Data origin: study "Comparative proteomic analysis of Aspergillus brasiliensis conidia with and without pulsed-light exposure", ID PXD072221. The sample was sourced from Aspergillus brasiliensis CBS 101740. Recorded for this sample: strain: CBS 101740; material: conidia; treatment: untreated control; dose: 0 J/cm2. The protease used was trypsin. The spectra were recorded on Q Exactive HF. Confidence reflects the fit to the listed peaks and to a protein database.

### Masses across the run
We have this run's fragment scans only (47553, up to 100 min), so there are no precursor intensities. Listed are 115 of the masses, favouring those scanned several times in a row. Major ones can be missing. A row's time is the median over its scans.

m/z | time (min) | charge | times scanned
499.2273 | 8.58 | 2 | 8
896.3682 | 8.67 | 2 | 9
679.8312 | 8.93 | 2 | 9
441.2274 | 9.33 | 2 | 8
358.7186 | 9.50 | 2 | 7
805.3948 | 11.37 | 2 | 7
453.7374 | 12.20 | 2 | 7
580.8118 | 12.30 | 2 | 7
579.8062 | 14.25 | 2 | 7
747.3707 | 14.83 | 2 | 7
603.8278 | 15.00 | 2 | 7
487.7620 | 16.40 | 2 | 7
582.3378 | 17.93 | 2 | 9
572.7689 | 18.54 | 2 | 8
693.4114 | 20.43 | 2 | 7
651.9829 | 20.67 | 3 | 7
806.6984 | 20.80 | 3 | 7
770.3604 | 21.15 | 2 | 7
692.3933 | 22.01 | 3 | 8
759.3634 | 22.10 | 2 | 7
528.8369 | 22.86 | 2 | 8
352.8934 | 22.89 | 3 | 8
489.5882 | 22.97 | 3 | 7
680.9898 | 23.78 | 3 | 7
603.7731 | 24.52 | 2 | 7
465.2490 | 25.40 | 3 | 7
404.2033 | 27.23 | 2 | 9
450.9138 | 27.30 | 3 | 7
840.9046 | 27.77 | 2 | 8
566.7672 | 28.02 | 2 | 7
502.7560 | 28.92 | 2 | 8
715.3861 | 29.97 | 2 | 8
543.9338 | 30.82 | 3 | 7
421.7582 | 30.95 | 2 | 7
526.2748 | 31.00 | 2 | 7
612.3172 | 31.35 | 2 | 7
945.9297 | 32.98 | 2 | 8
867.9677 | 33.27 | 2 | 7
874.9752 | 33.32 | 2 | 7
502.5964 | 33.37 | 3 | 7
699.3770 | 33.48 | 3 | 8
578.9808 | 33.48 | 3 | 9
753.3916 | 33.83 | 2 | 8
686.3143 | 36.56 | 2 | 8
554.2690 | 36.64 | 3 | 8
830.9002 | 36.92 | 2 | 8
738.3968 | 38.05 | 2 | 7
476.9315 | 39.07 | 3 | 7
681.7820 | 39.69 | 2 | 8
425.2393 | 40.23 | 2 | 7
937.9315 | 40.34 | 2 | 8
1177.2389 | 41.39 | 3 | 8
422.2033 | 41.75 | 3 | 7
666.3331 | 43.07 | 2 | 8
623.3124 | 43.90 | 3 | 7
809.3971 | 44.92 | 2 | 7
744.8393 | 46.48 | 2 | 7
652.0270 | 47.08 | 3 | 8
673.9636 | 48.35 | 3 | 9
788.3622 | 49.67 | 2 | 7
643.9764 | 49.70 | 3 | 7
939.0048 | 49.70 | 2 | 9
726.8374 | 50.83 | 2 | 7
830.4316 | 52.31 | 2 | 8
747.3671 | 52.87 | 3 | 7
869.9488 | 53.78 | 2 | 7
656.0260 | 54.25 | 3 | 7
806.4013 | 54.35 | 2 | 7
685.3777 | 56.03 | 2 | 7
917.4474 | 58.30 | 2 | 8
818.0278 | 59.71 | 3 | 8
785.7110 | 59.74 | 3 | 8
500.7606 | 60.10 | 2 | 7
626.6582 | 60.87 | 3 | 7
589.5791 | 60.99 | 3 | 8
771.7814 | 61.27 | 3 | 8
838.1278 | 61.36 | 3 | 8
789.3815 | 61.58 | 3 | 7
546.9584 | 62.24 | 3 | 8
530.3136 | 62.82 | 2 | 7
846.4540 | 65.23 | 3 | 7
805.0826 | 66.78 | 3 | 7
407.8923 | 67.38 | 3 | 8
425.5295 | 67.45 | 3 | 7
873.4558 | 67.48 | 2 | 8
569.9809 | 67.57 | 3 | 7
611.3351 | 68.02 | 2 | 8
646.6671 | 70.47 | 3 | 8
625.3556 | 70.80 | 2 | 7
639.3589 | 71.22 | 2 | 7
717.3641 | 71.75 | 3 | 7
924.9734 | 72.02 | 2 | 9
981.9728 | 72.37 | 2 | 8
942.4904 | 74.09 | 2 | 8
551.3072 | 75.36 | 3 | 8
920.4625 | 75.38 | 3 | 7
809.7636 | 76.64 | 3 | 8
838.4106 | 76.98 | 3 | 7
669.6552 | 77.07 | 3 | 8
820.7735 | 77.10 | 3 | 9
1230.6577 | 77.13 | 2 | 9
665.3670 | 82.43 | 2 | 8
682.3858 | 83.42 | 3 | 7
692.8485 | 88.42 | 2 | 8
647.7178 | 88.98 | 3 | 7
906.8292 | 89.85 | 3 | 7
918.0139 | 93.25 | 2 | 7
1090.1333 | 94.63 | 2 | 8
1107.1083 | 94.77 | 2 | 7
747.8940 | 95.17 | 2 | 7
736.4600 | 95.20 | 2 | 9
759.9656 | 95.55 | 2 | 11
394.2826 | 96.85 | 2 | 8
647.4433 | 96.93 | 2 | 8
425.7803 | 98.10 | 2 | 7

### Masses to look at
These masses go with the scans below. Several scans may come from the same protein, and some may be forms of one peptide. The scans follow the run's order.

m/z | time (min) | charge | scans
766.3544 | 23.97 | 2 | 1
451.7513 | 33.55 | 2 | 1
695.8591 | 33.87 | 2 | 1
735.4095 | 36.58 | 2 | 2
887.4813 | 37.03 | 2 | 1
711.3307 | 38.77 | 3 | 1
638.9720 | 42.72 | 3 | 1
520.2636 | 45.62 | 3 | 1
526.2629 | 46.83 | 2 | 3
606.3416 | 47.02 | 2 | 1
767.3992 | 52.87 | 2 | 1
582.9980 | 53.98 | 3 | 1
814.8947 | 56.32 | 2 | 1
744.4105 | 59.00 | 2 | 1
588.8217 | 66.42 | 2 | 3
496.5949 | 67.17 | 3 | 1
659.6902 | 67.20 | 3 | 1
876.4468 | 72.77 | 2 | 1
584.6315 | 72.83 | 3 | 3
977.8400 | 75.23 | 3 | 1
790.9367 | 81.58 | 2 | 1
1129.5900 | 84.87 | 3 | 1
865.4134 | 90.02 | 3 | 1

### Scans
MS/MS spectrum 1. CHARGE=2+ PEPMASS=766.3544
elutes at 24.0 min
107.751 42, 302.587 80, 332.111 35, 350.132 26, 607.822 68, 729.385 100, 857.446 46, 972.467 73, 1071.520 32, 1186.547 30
Candidate: GASEDVDQPNTLER with an M+1 precursor
Confidence: fairly high
Protein: Ino eighty subunit 1 (ASPBRDRAFT_31020, A0A1L9UHX9)
Peak identities:
  332.111 internal SED
  729.385 y_6
  857.446 y_7
  972.467 y_8
  1186.547 y_10

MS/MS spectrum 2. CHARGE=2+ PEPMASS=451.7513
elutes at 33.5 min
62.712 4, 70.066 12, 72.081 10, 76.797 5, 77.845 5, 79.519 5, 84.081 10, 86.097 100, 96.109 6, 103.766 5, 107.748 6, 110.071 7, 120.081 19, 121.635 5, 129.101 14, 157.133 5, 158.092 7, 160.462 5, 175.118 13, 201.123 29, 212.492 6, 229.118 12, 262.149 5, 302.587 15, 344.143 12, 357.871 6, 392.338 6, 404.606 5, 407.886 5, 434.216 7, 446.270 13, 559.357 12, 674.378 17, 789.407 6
Candidate: IDDIALSR
Confidence: high
Protein: T-complex protein 1 subunit delta (ASPBRDRAFT_116830, A0A1L9UVB0)
Peak identities:
  86.097 L/I immonium
  158.092 y_1-NH3
  175.118 y_1
  201.123 a_2
  229.118 b_2
  262.149 y_2
  344.143 b_3
  446.270 y_4
  559.357 y_5
  674.378 y_6
  789.407 y_7

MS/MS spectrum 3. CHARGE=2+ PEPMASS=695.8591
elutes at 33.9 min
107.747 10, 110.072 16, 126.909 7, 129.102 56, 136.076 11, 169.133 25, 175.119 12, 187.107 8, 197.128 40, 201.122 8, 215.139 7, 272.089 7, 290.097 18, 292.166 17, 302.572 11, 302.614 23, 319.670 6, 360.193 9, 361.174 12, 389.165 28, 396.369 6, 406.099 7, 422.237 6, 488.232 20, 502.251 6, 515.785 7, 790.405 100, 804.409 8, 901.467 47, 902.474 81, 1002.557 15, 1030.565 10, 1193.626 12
Candidate: SSDVVIPSGSTVSR
Confidence: fairly high
Protein: CENP-V/GFA domain-containing protein (ASPBRDRAFT_27261, A0A1L9URN6)
Peak identities:
  175.119 y_1
  272.089 b_3-H2O
  290.097 b_3
  361.174 a_4
  389.165 b_4
  488.232 b_5
  790.405 y_8
  1002.557 y_10

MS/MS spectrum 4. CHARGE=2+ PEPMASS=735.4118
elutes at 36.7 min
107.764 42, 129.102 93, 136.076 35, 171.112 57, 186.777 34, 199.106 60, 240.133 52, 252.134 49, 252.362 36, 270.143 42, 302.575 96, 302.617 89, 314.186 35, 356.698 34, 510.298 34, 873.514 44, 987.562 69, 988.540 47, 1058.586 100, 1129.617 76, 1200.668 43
Candidate: TPAAAANQTVSIVAR
Confidence: fairly high
Protein: T-complex protein 1 subunit delta (ASPBRDRAFT_116830, A0A1L9UVB0)
Peak identities:
  171.112 a_2
  199.106 b_2
  240.133 internal PAA
  252.134 b_3-H2O
  270.143 b_3
  873.514 y_8
  987.562 y_9
  1058.586 y_10
  1129.617 y_11
  1200.668 y_12

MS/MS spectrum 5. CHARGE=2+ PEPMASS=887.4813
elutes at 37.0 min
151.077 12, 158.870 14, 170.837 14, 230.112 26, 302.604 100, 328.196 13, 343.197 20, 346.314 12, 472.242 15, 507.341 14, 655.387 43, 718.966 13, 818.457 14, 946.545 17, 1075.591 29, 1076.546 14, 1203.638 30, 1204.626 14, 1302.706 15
Candidate: TQLEVQEKYPQLAAR
Confidence: high
Protein: Uncharacterized protein (ASPBRDRAFT_134507, A0A1L9U8C5)
Peak identities:
  230.112 b_2
  343.197 b_3
  472.242 b_4
  655.387 y_6
  818.457 y_7
  946.545 y_8
  1075.591 y_9
  1203.638 y_10
  1302.706 y_11

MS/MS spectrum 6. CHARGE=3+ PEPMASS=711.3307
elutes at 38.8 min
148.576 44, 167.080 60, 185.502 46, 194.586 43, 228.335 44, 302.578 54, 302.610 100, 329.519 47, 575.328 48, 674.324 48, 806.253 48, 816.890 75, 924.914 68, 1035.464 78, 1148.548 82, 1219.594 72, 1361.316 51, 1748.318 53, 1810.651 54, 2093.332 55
Candidate: EGPSEADVGAALESEDSGAGRK
Confidence: fairly high
Protein: NADH-quinone oxidoreductase subunit D domain-containing protein (ASPBRDRAFT_116210, A0A1L9UXA8)
Peak identities:
  575.328 y_6
  674.324 y_14 2+
  816.890 y_17 2+
  1035.464 y_10
  1148.548 y_11
  1219.594 y_12

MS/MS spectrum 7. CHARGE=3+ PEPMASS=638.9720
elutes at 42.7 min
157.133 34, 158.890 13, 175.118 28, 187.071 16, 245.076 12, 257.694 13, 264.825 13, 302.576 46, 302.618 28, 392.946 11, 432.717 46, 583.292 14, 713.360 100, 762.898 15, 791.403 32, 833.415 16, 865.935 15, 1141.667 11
Candidate: GEM[+15.9949]GVFLVSDGSERPYR
Confidence: fairly high
Protein: NADH-quinone oxidoreductase subunit D domain-containing protein (ASPBRDRAFT_116210, A0A1L9UXA8)
Peak identities:
  175.118 y_1
  187.071 b_2
  432.717 y_7 2+
  583.292 y_10 2+
  713.360 y_12 2+
  762.898 y_13 2+
  791.403 y_14 2+

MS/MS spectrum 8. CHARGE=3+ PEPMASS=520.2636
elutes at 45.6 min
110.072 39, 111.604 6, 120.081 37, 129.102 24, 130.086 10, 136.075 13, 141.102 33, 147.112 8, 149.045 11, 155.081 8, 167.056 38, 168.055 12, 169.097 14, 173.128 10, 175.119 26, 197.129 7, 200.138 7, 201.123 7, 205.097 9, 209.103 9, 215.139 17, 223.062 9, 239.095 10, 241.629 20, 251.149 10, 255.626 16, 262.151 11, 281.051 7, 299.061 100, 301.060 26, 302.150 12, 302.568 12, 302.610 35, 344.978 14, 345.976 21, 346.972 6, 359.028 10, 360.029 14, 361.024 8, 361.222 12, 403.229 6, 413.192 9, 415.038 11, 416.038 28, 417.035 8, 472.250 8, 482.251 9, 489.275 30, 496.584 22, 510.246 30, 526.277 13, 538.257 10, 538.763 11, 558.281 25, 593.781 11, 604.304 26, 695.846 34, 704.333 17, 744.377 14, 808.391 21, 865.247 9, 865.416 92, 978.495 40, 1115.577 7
Candidate: APGFAHLGGFDQVSR
Confidence: high
Protein: NADH-quinone oxidoreductase subunit D domain-containing protein (ASPBRDRAFT_116210, A0A1L9UXA8)
Peak identities:
  110.072 H immonium
  120.081 F immonium
  141.102 a_2
  169.097 b_2
  175.119 y_1
  262.151 y_2
  302.150 internal PGF
  361.222 y_3
  413.192 internal GFAH
  472.250 y_4-NH3
  489.275 y_4
  496.584 y_14 3+
  510.246 internal PGFAH
  558.281 y_10 2+
  604.304 y_5
  695.846 y_13 2+
  744.377 y_14 2+
  808.391 y_7
  865.416 y_8
  978.495 y_9

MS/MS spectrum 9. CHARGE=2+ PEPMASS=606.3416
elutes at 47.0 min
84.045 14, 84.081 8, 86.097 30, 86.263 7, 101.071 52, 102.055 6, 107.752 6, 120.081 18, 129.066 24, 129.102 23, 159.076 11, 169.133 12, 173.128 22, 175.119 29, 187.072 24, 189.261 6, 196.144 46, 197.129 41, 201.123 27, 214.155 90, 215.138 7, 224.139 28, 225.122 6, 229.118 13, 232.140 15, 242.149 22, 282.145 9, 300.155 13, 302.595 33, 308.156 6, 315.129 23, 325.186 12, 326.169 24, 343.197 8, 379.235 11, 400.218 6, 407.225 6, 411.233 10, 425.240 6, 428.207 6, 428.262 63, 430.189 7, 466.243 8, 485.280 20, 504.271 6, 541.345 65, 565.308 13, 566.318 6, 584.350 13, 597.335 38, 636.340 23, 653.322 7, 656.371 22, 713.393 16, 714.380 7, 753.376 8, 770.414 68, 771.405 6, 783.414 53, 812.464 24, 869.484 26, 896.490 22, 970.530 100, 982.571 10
Candidate: QITSLLYFAR
Confidence: very low
Other candidates: EVAVVEVPNVR with an M+1 precursor (very low)
The evidence is split between these peptides.
Protein: Uncharacterized protein (ASPBRDRAFT_47066, A0A1L9U8Z6), if the peptide is right
Peak identities (best match):
  84.045 Q-NH3 immonium
  86.097 L/I immonium
  101.071 a_1
  120.081 F immonium
  175.119 y_1
  214.155 a_2
  224.139 b_2-H2O
  225.122 b_2-NH3
  242.149 b_2
  325.186 b_3-H2O
  326.169 b_3-NH3
  343.197 b_3
  597.335 parent-H2O 2+
  869.484 y_7
  970.530 y_8

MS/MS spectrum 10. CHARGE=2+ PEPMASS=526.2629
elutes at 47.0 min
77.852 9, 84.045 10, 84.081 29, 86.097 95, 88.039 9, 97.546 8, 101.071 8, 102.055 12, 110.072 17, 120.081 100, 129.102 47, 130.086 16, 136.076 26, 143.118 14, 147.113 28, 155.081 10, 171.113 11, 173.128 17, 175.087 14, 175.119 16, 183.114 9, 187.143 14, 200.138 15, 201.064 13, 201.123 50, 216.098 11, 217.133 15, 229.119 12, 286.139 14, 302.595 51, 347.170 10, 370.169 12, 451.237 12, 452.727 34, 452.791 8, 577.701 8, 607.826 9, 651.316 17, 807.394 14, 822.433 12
Candidate: not identified

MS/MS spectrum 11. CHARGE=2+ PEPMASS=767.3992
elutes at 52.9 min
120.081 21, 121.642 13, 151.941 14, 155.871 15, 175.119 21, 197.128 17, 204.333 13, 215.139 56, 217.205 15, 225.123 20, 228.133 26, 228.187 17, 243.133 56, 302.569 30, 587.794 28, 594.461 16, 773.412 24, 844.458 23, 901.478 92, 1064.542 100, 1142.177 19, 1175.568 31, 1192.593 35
Candidate: ELVQYGAQEVLER
Confidence: high
Protein: Arp2/3 complex 34 kDa subunit (ASPBRDRAFT_40167, A0A1L9UTK4)
Peak identities:
  175.119 y_1
  215.139 a_2
  225.123 b_2-H2O
  228.133 internal VQ
  243.133 b_2
  587.794 y_10-H2O 2+
  773.412 y_6
  844.458 y_7
  901.478 y_8
  1064.542 y_9
  1175.568 y_10-NH3
  1192.593 y_10

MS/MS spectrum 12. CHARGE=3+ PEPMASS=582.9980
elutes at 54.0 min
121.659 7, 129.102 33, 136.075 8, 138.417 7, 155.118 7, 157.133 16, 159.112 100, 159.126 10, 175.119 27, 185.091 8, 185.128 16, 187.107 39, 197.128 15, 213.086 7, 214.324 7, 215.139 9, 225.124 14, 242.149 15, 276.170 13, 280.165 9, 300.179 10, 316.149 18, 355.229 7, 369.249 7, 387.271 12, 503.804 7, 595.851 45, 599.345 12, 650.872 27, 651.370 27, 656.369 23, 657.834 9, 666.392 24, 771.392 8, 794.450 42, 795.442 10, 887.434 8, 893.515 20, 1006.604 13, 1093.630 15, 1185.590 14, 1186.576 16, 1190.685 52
Candidate: SVELQPSLVQSYIKR
Confidence: high
Protein: Uncharacterized protein (ASPBRDRAFT_134507, A0A1L9U8C5)
Peak identities:
  136.075 Y immonium
  159.112 a_2
  175.119 y_1
  185.091 internal PS
  187.107 b_2
  242.149 internal LQ
  316.149 b_3
  503.804 y_8 2+
  595.851 y_10 2+
  650.872 y_11-H2O 2+
  651.370 y_11-H2O 2+ 13C
  666.392 y_5
  794.450 y_6
  893.515 y_7
  1006.604 y_8
  1093.630 y_9
  1190.685 y_10

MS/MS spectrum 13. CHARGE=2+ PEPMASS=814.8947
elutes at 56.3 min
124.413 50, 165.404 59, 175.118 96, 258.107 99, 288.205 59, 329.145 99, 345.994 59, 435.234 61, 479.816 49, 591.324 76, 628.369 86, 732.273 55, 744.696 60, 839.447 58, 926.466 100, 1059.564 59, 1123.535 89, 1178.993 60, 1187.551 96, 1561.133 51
Candidate: AADALNM[+15.9949]SFTGVM[+15.9949]LR
Confidence: high
Protein: NADH-quinone oxidoreductase subunit D domain-containing protein (ASPBRDRAFT_116210, A0A1L9UXA8)
Peak identities:
  175.118 y_1
  258.107 b_3
  288.205 y_2
  329.145 b_4
  435.234 y_3
  591.324 y_5
  839.447 y_7
  926.466 y_8
  1187.551 y_10

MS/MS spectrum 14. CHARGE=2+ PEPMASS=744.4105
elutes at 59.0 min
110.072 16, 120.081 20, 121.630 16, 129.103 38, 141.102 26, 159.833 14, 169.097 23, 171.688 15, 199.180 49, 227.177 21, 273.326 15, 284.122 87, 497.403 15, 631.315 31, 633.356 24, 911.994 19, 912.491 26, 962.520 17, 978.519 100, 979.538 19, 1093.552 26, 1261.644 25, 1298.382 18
Candidate: LIPADPTFTSLANK
Confidence: fairly high
Protein: NADH-quinone oxidoreductase subunit D domain-containing protein (ASPBRDRAFT_116210, A0A1L9UXA8)
Peak identities:
  120.081 F immonium
  129.103 y_1-H2O
  141.102 internal PA-CO
  169.097 internal PA
  199.180 a_2
  227.177 b_2
  284.122 internal PAD
  631.315 y_12 2+
  633.356 y_6
  978.519 y_9
  1093.552 y_10
  1261.644 y_12

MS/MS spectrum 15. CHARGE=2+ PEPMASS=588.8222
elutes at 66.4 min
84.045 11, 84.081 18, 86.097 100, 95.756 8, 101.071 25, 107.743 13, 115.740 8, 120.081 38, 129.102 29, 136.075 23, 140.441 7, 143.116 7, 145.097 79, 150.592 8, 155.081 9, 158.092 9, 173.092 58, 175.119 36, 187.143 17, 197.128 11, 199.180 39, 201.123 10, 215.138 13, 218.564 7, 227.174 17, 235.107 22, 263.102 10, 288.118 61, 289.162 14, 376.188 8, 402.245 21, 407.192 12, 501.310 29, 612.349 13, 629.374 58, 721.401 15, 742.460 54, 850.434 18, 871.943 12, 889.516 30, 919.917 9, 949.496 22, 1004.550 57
Candidate: TADFLQVLNR
Confidence: high
Protein: Arp2/3 complex 34 kDa subunit (ASPBRDRAFT_40167, A0A1L9UTK4)
Peak identities:
  84.045 Q-NH3 immonium
  86.097 L/I immonium
  101.071 Q immonium
  120.081 F immonium
  145.097 a_2
  155.081 b_2-H2O
  158.092 y_1-NH3
  173.092 b_2
  175.119 y_1
  235.107 internal DF-CO
  263.102 internal DF
  288.118 b_3
  289.162 y_2
  376.188 internal DFL
  402.245 y_3
  501.310 y_4
  612.349 y_5-NH3
  629.374 y_5
  742.460 y_6
  889.516 y_7
  1004.550 y_8

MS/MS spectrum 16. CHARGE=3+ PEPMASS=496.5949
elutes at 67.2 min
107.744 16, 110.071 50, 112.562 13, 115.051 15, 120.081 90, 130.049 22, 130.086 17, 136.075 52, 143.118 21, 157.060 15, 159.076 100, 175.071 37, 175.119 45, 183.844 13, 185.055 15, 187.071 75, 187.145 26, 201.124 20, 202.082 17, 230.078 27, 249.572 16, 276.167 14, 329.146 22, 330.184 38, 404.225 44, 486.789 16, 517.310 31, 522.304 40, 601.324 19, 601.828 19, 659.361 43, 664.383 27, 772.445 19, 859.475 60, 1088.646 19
Candidate: DAVNDLSLHFLSR with an M+1 precursor
Confidence: high
Protein: T-complex protein 1 subunit delta (ASPBRDRAFT_116830, A0A1L9UVB0)
Peak identities:
  110.071 H immonium
  120.081 F immonium
  159.076 a_2
  175.119 y_1
  187.071 b_2
  201.124 internal LS
  202.082 internal ND-CO
  230.078 internal ND
  329.146 internal VND
  330.184 y_5 2+
  486.789 y_8 2+
  522.304 y_4
  601.324 y_10 2+
  601.828 y_10 2+ 13C
  659.361 y_5
  772.445 y_6
  859.475 y_7

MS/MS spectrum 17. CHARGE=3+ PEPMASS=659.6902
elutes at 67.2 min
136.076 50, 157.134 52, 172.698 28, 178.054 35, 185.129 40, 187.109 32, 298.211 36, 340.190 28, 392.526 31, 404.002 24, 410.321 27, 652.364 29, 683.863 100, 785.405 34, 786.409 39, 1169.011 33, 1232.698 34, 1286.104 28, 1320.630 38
Candidate: ALIAGGGAPEIEIAHALAM[+15.9949]R
Confidence: low
Protein: T-complex protein 1 subunit delta (ASPBRDRAFT_116830, A0A1L9UVB0), if the peptide is right
Peak identities:
  157.134 a_2
  185.129 b_2
  298.211 b_3
  683.863 y_12 2+
  785.405 y_7

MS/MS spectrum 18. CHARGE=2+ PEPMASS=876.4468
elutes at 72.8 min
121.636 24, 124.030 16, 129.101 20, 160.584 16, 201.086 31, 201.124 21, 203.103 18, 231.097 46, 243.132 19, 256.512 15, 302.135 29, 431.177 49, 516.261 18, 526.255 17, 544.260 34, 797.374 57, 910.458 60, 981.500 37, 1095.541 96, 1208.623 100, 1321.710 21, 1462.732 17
Candidate: TEAEIINAISYAEATR
Confidence: high
Protein: Uncharacterized protein (ASPBRDRAFT_134507, A0A1L9U8C5)
Peak identities:
  201.086 internal EA
  201.124 internal IS
  203.103 a_2
  231.097 b_2
  243.132 internal EI
  302.135 b_3
  431.177 b_4
  526.255 b_5-H2O
  544.260 b_5
  797.374 y_7
  910.458 y_8
  981.500 y_9
  1095.541 y_10
  1208.623 y_11
  1321.710 y_12

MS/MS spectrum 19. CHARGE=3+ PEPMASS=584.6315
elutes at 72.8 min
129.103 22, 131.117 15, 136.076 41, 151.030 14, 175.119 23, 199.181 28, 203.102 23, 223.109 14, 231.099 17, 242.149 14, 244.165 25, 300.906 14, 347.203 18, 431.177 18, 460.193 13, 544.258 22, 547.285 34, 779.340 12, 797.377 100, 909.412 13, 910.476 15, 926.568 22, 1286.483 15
The same neutral mass as scan 18, at another charge and at about the same time. Shared peaks include that scan's b_2, b_4, b_5, y_7 and y_8.
Candidate: TEAEIINAISYAEATR
Confidence: high
Protein: Uncharacterized protein (ASPBRDRAFT_134507, A0A1L9U8C5)
Peak identities:
  136.076 Y immonium
  175.119 y_1
  203.102 a_2
  231.099 b_2
  347.203 y_3
  431.177 b_4
  544.258 b_5
  547.285 y_5
  797.377 y_7
  910.476 y_8

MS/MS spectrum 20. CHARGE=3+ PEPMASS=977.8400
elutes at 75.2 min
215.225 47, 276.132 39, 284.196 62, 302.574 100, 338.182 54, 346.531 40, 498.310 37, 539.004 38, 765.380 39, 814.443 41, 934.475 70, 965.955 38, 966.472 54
Candidate: IGLIQFQLSPPKPDM[+15.9949]ENQIVVNDYR with an M+1 precursor
Confidence: low
Other candidates: IGLIQFQLSPPKPDM[+15.9949]EN[+0.9840]QIVVNDYR (very low)
The extra dalton could be deamidation or an isotope peak.
Protein: T-complex protein 1 subunit delta (ASPBRDRAFT_116830, A0A1L9UVB0), if the peptide is right
Peak identities (best match):
  284.196 b_3
  338.182 y_2
  765.380 y_6
  965.955 y_16 2+

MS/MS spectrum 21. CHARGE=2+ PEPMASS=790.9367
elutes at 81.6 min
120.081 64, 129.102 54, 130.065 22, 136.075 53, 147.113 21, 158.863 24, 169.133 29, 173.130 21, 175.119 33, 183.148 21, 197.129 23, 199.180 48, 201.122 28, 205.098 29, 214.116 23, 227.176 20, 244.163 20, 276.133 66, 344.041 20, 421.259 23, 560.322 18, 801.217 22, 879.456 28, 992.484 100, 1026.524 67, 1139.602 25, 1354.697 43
Candidate: LISQLFESEIFVR
Confidence: high
Protein: Potassium channel tetramerisation-type BTB domain-containing protein (ASPBRDRAFT_52639, A0A1L9USH5)
Peak identities:
  120.081 F immonium
  175.119 y_1
  199.180 a_2
  227.176 b_2
  421.259 y_3
  879.456 y_7
  1026.524 y_8
  1139.602 y_9
  1354.697 y_11

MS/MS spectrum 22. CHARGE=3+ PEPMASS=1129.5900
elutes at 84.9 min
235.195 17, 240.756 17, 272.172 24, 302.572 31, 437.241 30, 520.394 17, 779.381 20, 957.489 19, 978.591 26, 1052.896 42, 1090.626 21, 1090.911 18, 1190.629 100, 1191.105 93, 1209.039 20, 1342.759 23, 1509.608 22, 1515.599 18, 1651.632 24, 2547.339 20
Candidate: NDPPLELAGVPGLQNDNDGKISYVTFVLFPR with an M+1 precursor
Confidence: low
Protein: Arp2/3 complex 34 kDa subunit (ASPBRDRAFT_40167, A0A1L9UTK4), if the peptide is right
Peak identities:
  272.172 y_2
  437.241 internal PPLE
  779.381 b_7
  978.591 y_8
  1052.896 y_29 3+
  1190.629 y_21 2+

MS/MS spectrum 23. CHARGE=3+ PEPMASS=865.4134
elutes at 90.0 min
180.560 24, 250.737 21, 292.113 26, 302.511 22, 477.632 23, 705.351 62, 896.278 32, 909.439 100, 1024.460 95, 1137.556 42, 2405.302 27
Candidate: FSEALLDFTASC[+57.0215]IIDGFSNEISR with an M+2 precursor
Confidence: low
Protein: Uncharacterized protein (ASPBRDRAFT_134507, A0A1L9U8C5), if the peptide is right
Peak identities:
  705.351 y_6
  909.439 y_8
  1024.460 y_9
  1137.556 y_10

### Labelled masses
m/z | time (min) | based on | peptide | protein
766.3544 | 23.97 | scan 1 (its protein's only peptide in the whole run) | GASEDVDQPNTLER with an M+1 precursor | Ino eighty subunit 1 (A0A1L9UHX9) (rests on one peptide)
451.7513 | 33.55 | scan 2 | IDDIALSR | T-complex protein 1 subunit delta (A0A1L9UVB0)
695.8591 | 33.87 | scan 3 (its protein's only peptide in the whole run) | SSDVVIPSGSTVSR | CENP-V/GFA domain-containing protein (A0A1L9URN6) (rests on one peptide)
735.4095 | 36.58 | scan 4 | TPAAAANQTVSIVAR | T-complex protein 1 subunit delta (A0A1L9UVB0)
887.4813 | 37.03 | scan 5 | TQLEVQEKYPQLAAR | Uncharacterized protein (A0A1L9U8C5)
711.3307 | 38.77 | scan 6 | EGPSEADVGAALESEDSGAGRK | NADH-quinone oxidoreductase subunit D domain-containing protein (A0A1L9UXA8)
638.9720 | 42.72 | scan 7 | GEM[+15.9949]GVFLVSDGSERPYR | NADH-quinone oxidoreductase subunit D domain-containing protein (A0A1L9UXA8)
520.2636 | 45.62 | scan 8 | APGFAHLGGFDQVSR | NADH-quinone oxidoreductase subunit D domain-containing protein (A0A1L9UXA8)
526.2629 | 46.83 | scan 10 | no label | -
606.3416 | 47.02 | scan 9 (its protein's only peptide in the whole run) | QITSLLYFAR (only a guess) | Uncharacterized protein (A0A1L9U8Z6), if the peptide is right (rests on one peptide)
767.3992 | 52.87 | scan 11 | ELVQYGAQEVLER | Arp2/3 complex 34 kDa subunit (A0A1L9UTK4)
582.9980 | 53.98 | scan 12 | SVELQPSLVQSYIKR | Uncharacterized protein (A0A1L9U8C5)
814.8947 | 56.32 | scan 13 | AADALNM[+15.9949]SFTGVM[+15.9949]LR | NADH-quinone oxidoreductase subunit D domain-containing protein (A0A1L9UXA8)
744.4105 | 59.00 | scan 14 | LIPADPTFTSLANK | NADH-quinone oxidoreductase subunit D domain-containing protein (A0A1L9UXA8)
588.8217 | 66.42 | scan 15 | TADFLQVLNR | Arp2/3 complex 34 kDa subunit (A0A1L9UTK4)
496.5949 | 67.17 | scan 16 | DAVNDLSLHFLSR with an M+1 precursor | T-complex protein 1 subunit delta (A0A1L9UVB0)
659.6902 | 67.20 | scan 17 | ALIAGGGAPEIEIAHALAM[+15.9949]R (uncertain) | T-complex protein 1 subunit delta (A0A1L9UVB0), if the peptide is right
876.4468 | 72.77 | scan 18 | TEAEIINAISYAEATR | Uncharacterized protein (A0A1L9U8C5)
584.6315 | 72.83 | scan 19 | TEAEIINAISYAEATR | Uncharacterized protein (A0A1L9U8C5)
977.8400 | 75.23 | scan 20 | IGLIQFQLSPPKPDM[+15.9949]ENQIVVNDYR with an M+1 precursor (only a guess) | T-complex protein 1 subunit delta (A0A1L9UVB0), if the peptide is right
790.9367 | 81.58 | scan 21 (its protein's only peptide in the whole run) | LISQLFESEIFVR | Potassium channel tetramerisation-type BTB domain-containing protein (A0A1L9USH5) (rests on one peptide)
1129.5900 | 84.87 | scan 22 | NDPPLELAGVPGLQNDNDGKISYVTFVLFPR with an M+1 precursor (uncertain) | Arp2/3 complex 34 kDa subunit (A0A1L9UTK4), if the peptide is right
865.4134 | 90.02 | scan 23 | FSEALLDFTASC[+57.0215]IIDGFSNEISR with an M+2 precursor (uncertain) | Uncharacterized protein (A0A1L9U8C5), if the peptide is right

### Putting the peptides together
- Scans 2, 4 and 16: 3 peptides of T-complex protein 1 subunit delta (ASPBRDRAFT_116830, A0A1L9UVB0). These scans cover residues 311-323, 384-398 and 540-547 of its 547 residues. Scans 17 and 20 may belong here too.
- Scans 5, 12, 18 and 19: 3 peptides of Uncharacterized protein (ASPBRDRAFT_134507, A0A1L9U8C5). These scans cover residues 368-382 and 585-615 of its 629 residues. Scan 23 may belong here too.
- Scans 6, 7, 8, 13 and 14: 5 peptides of NADH-quinone oxidoreductase subunit D domain-containing protein (ASPBRDRAFT_116210, A0A1L9UXA8). These scans cover residues 54-89, 293-307, 418-434 and 439-453 of its 476 residues.
- Scans 11 and 15: 2 peptides of Arp2/3 complex 34 kDa subunit (ASPBRDRAFT_40167, A0A1L9UTK4). These scans cover residues 61-73 and 289-298 of its 320 residues. Scan 22 may belong here too.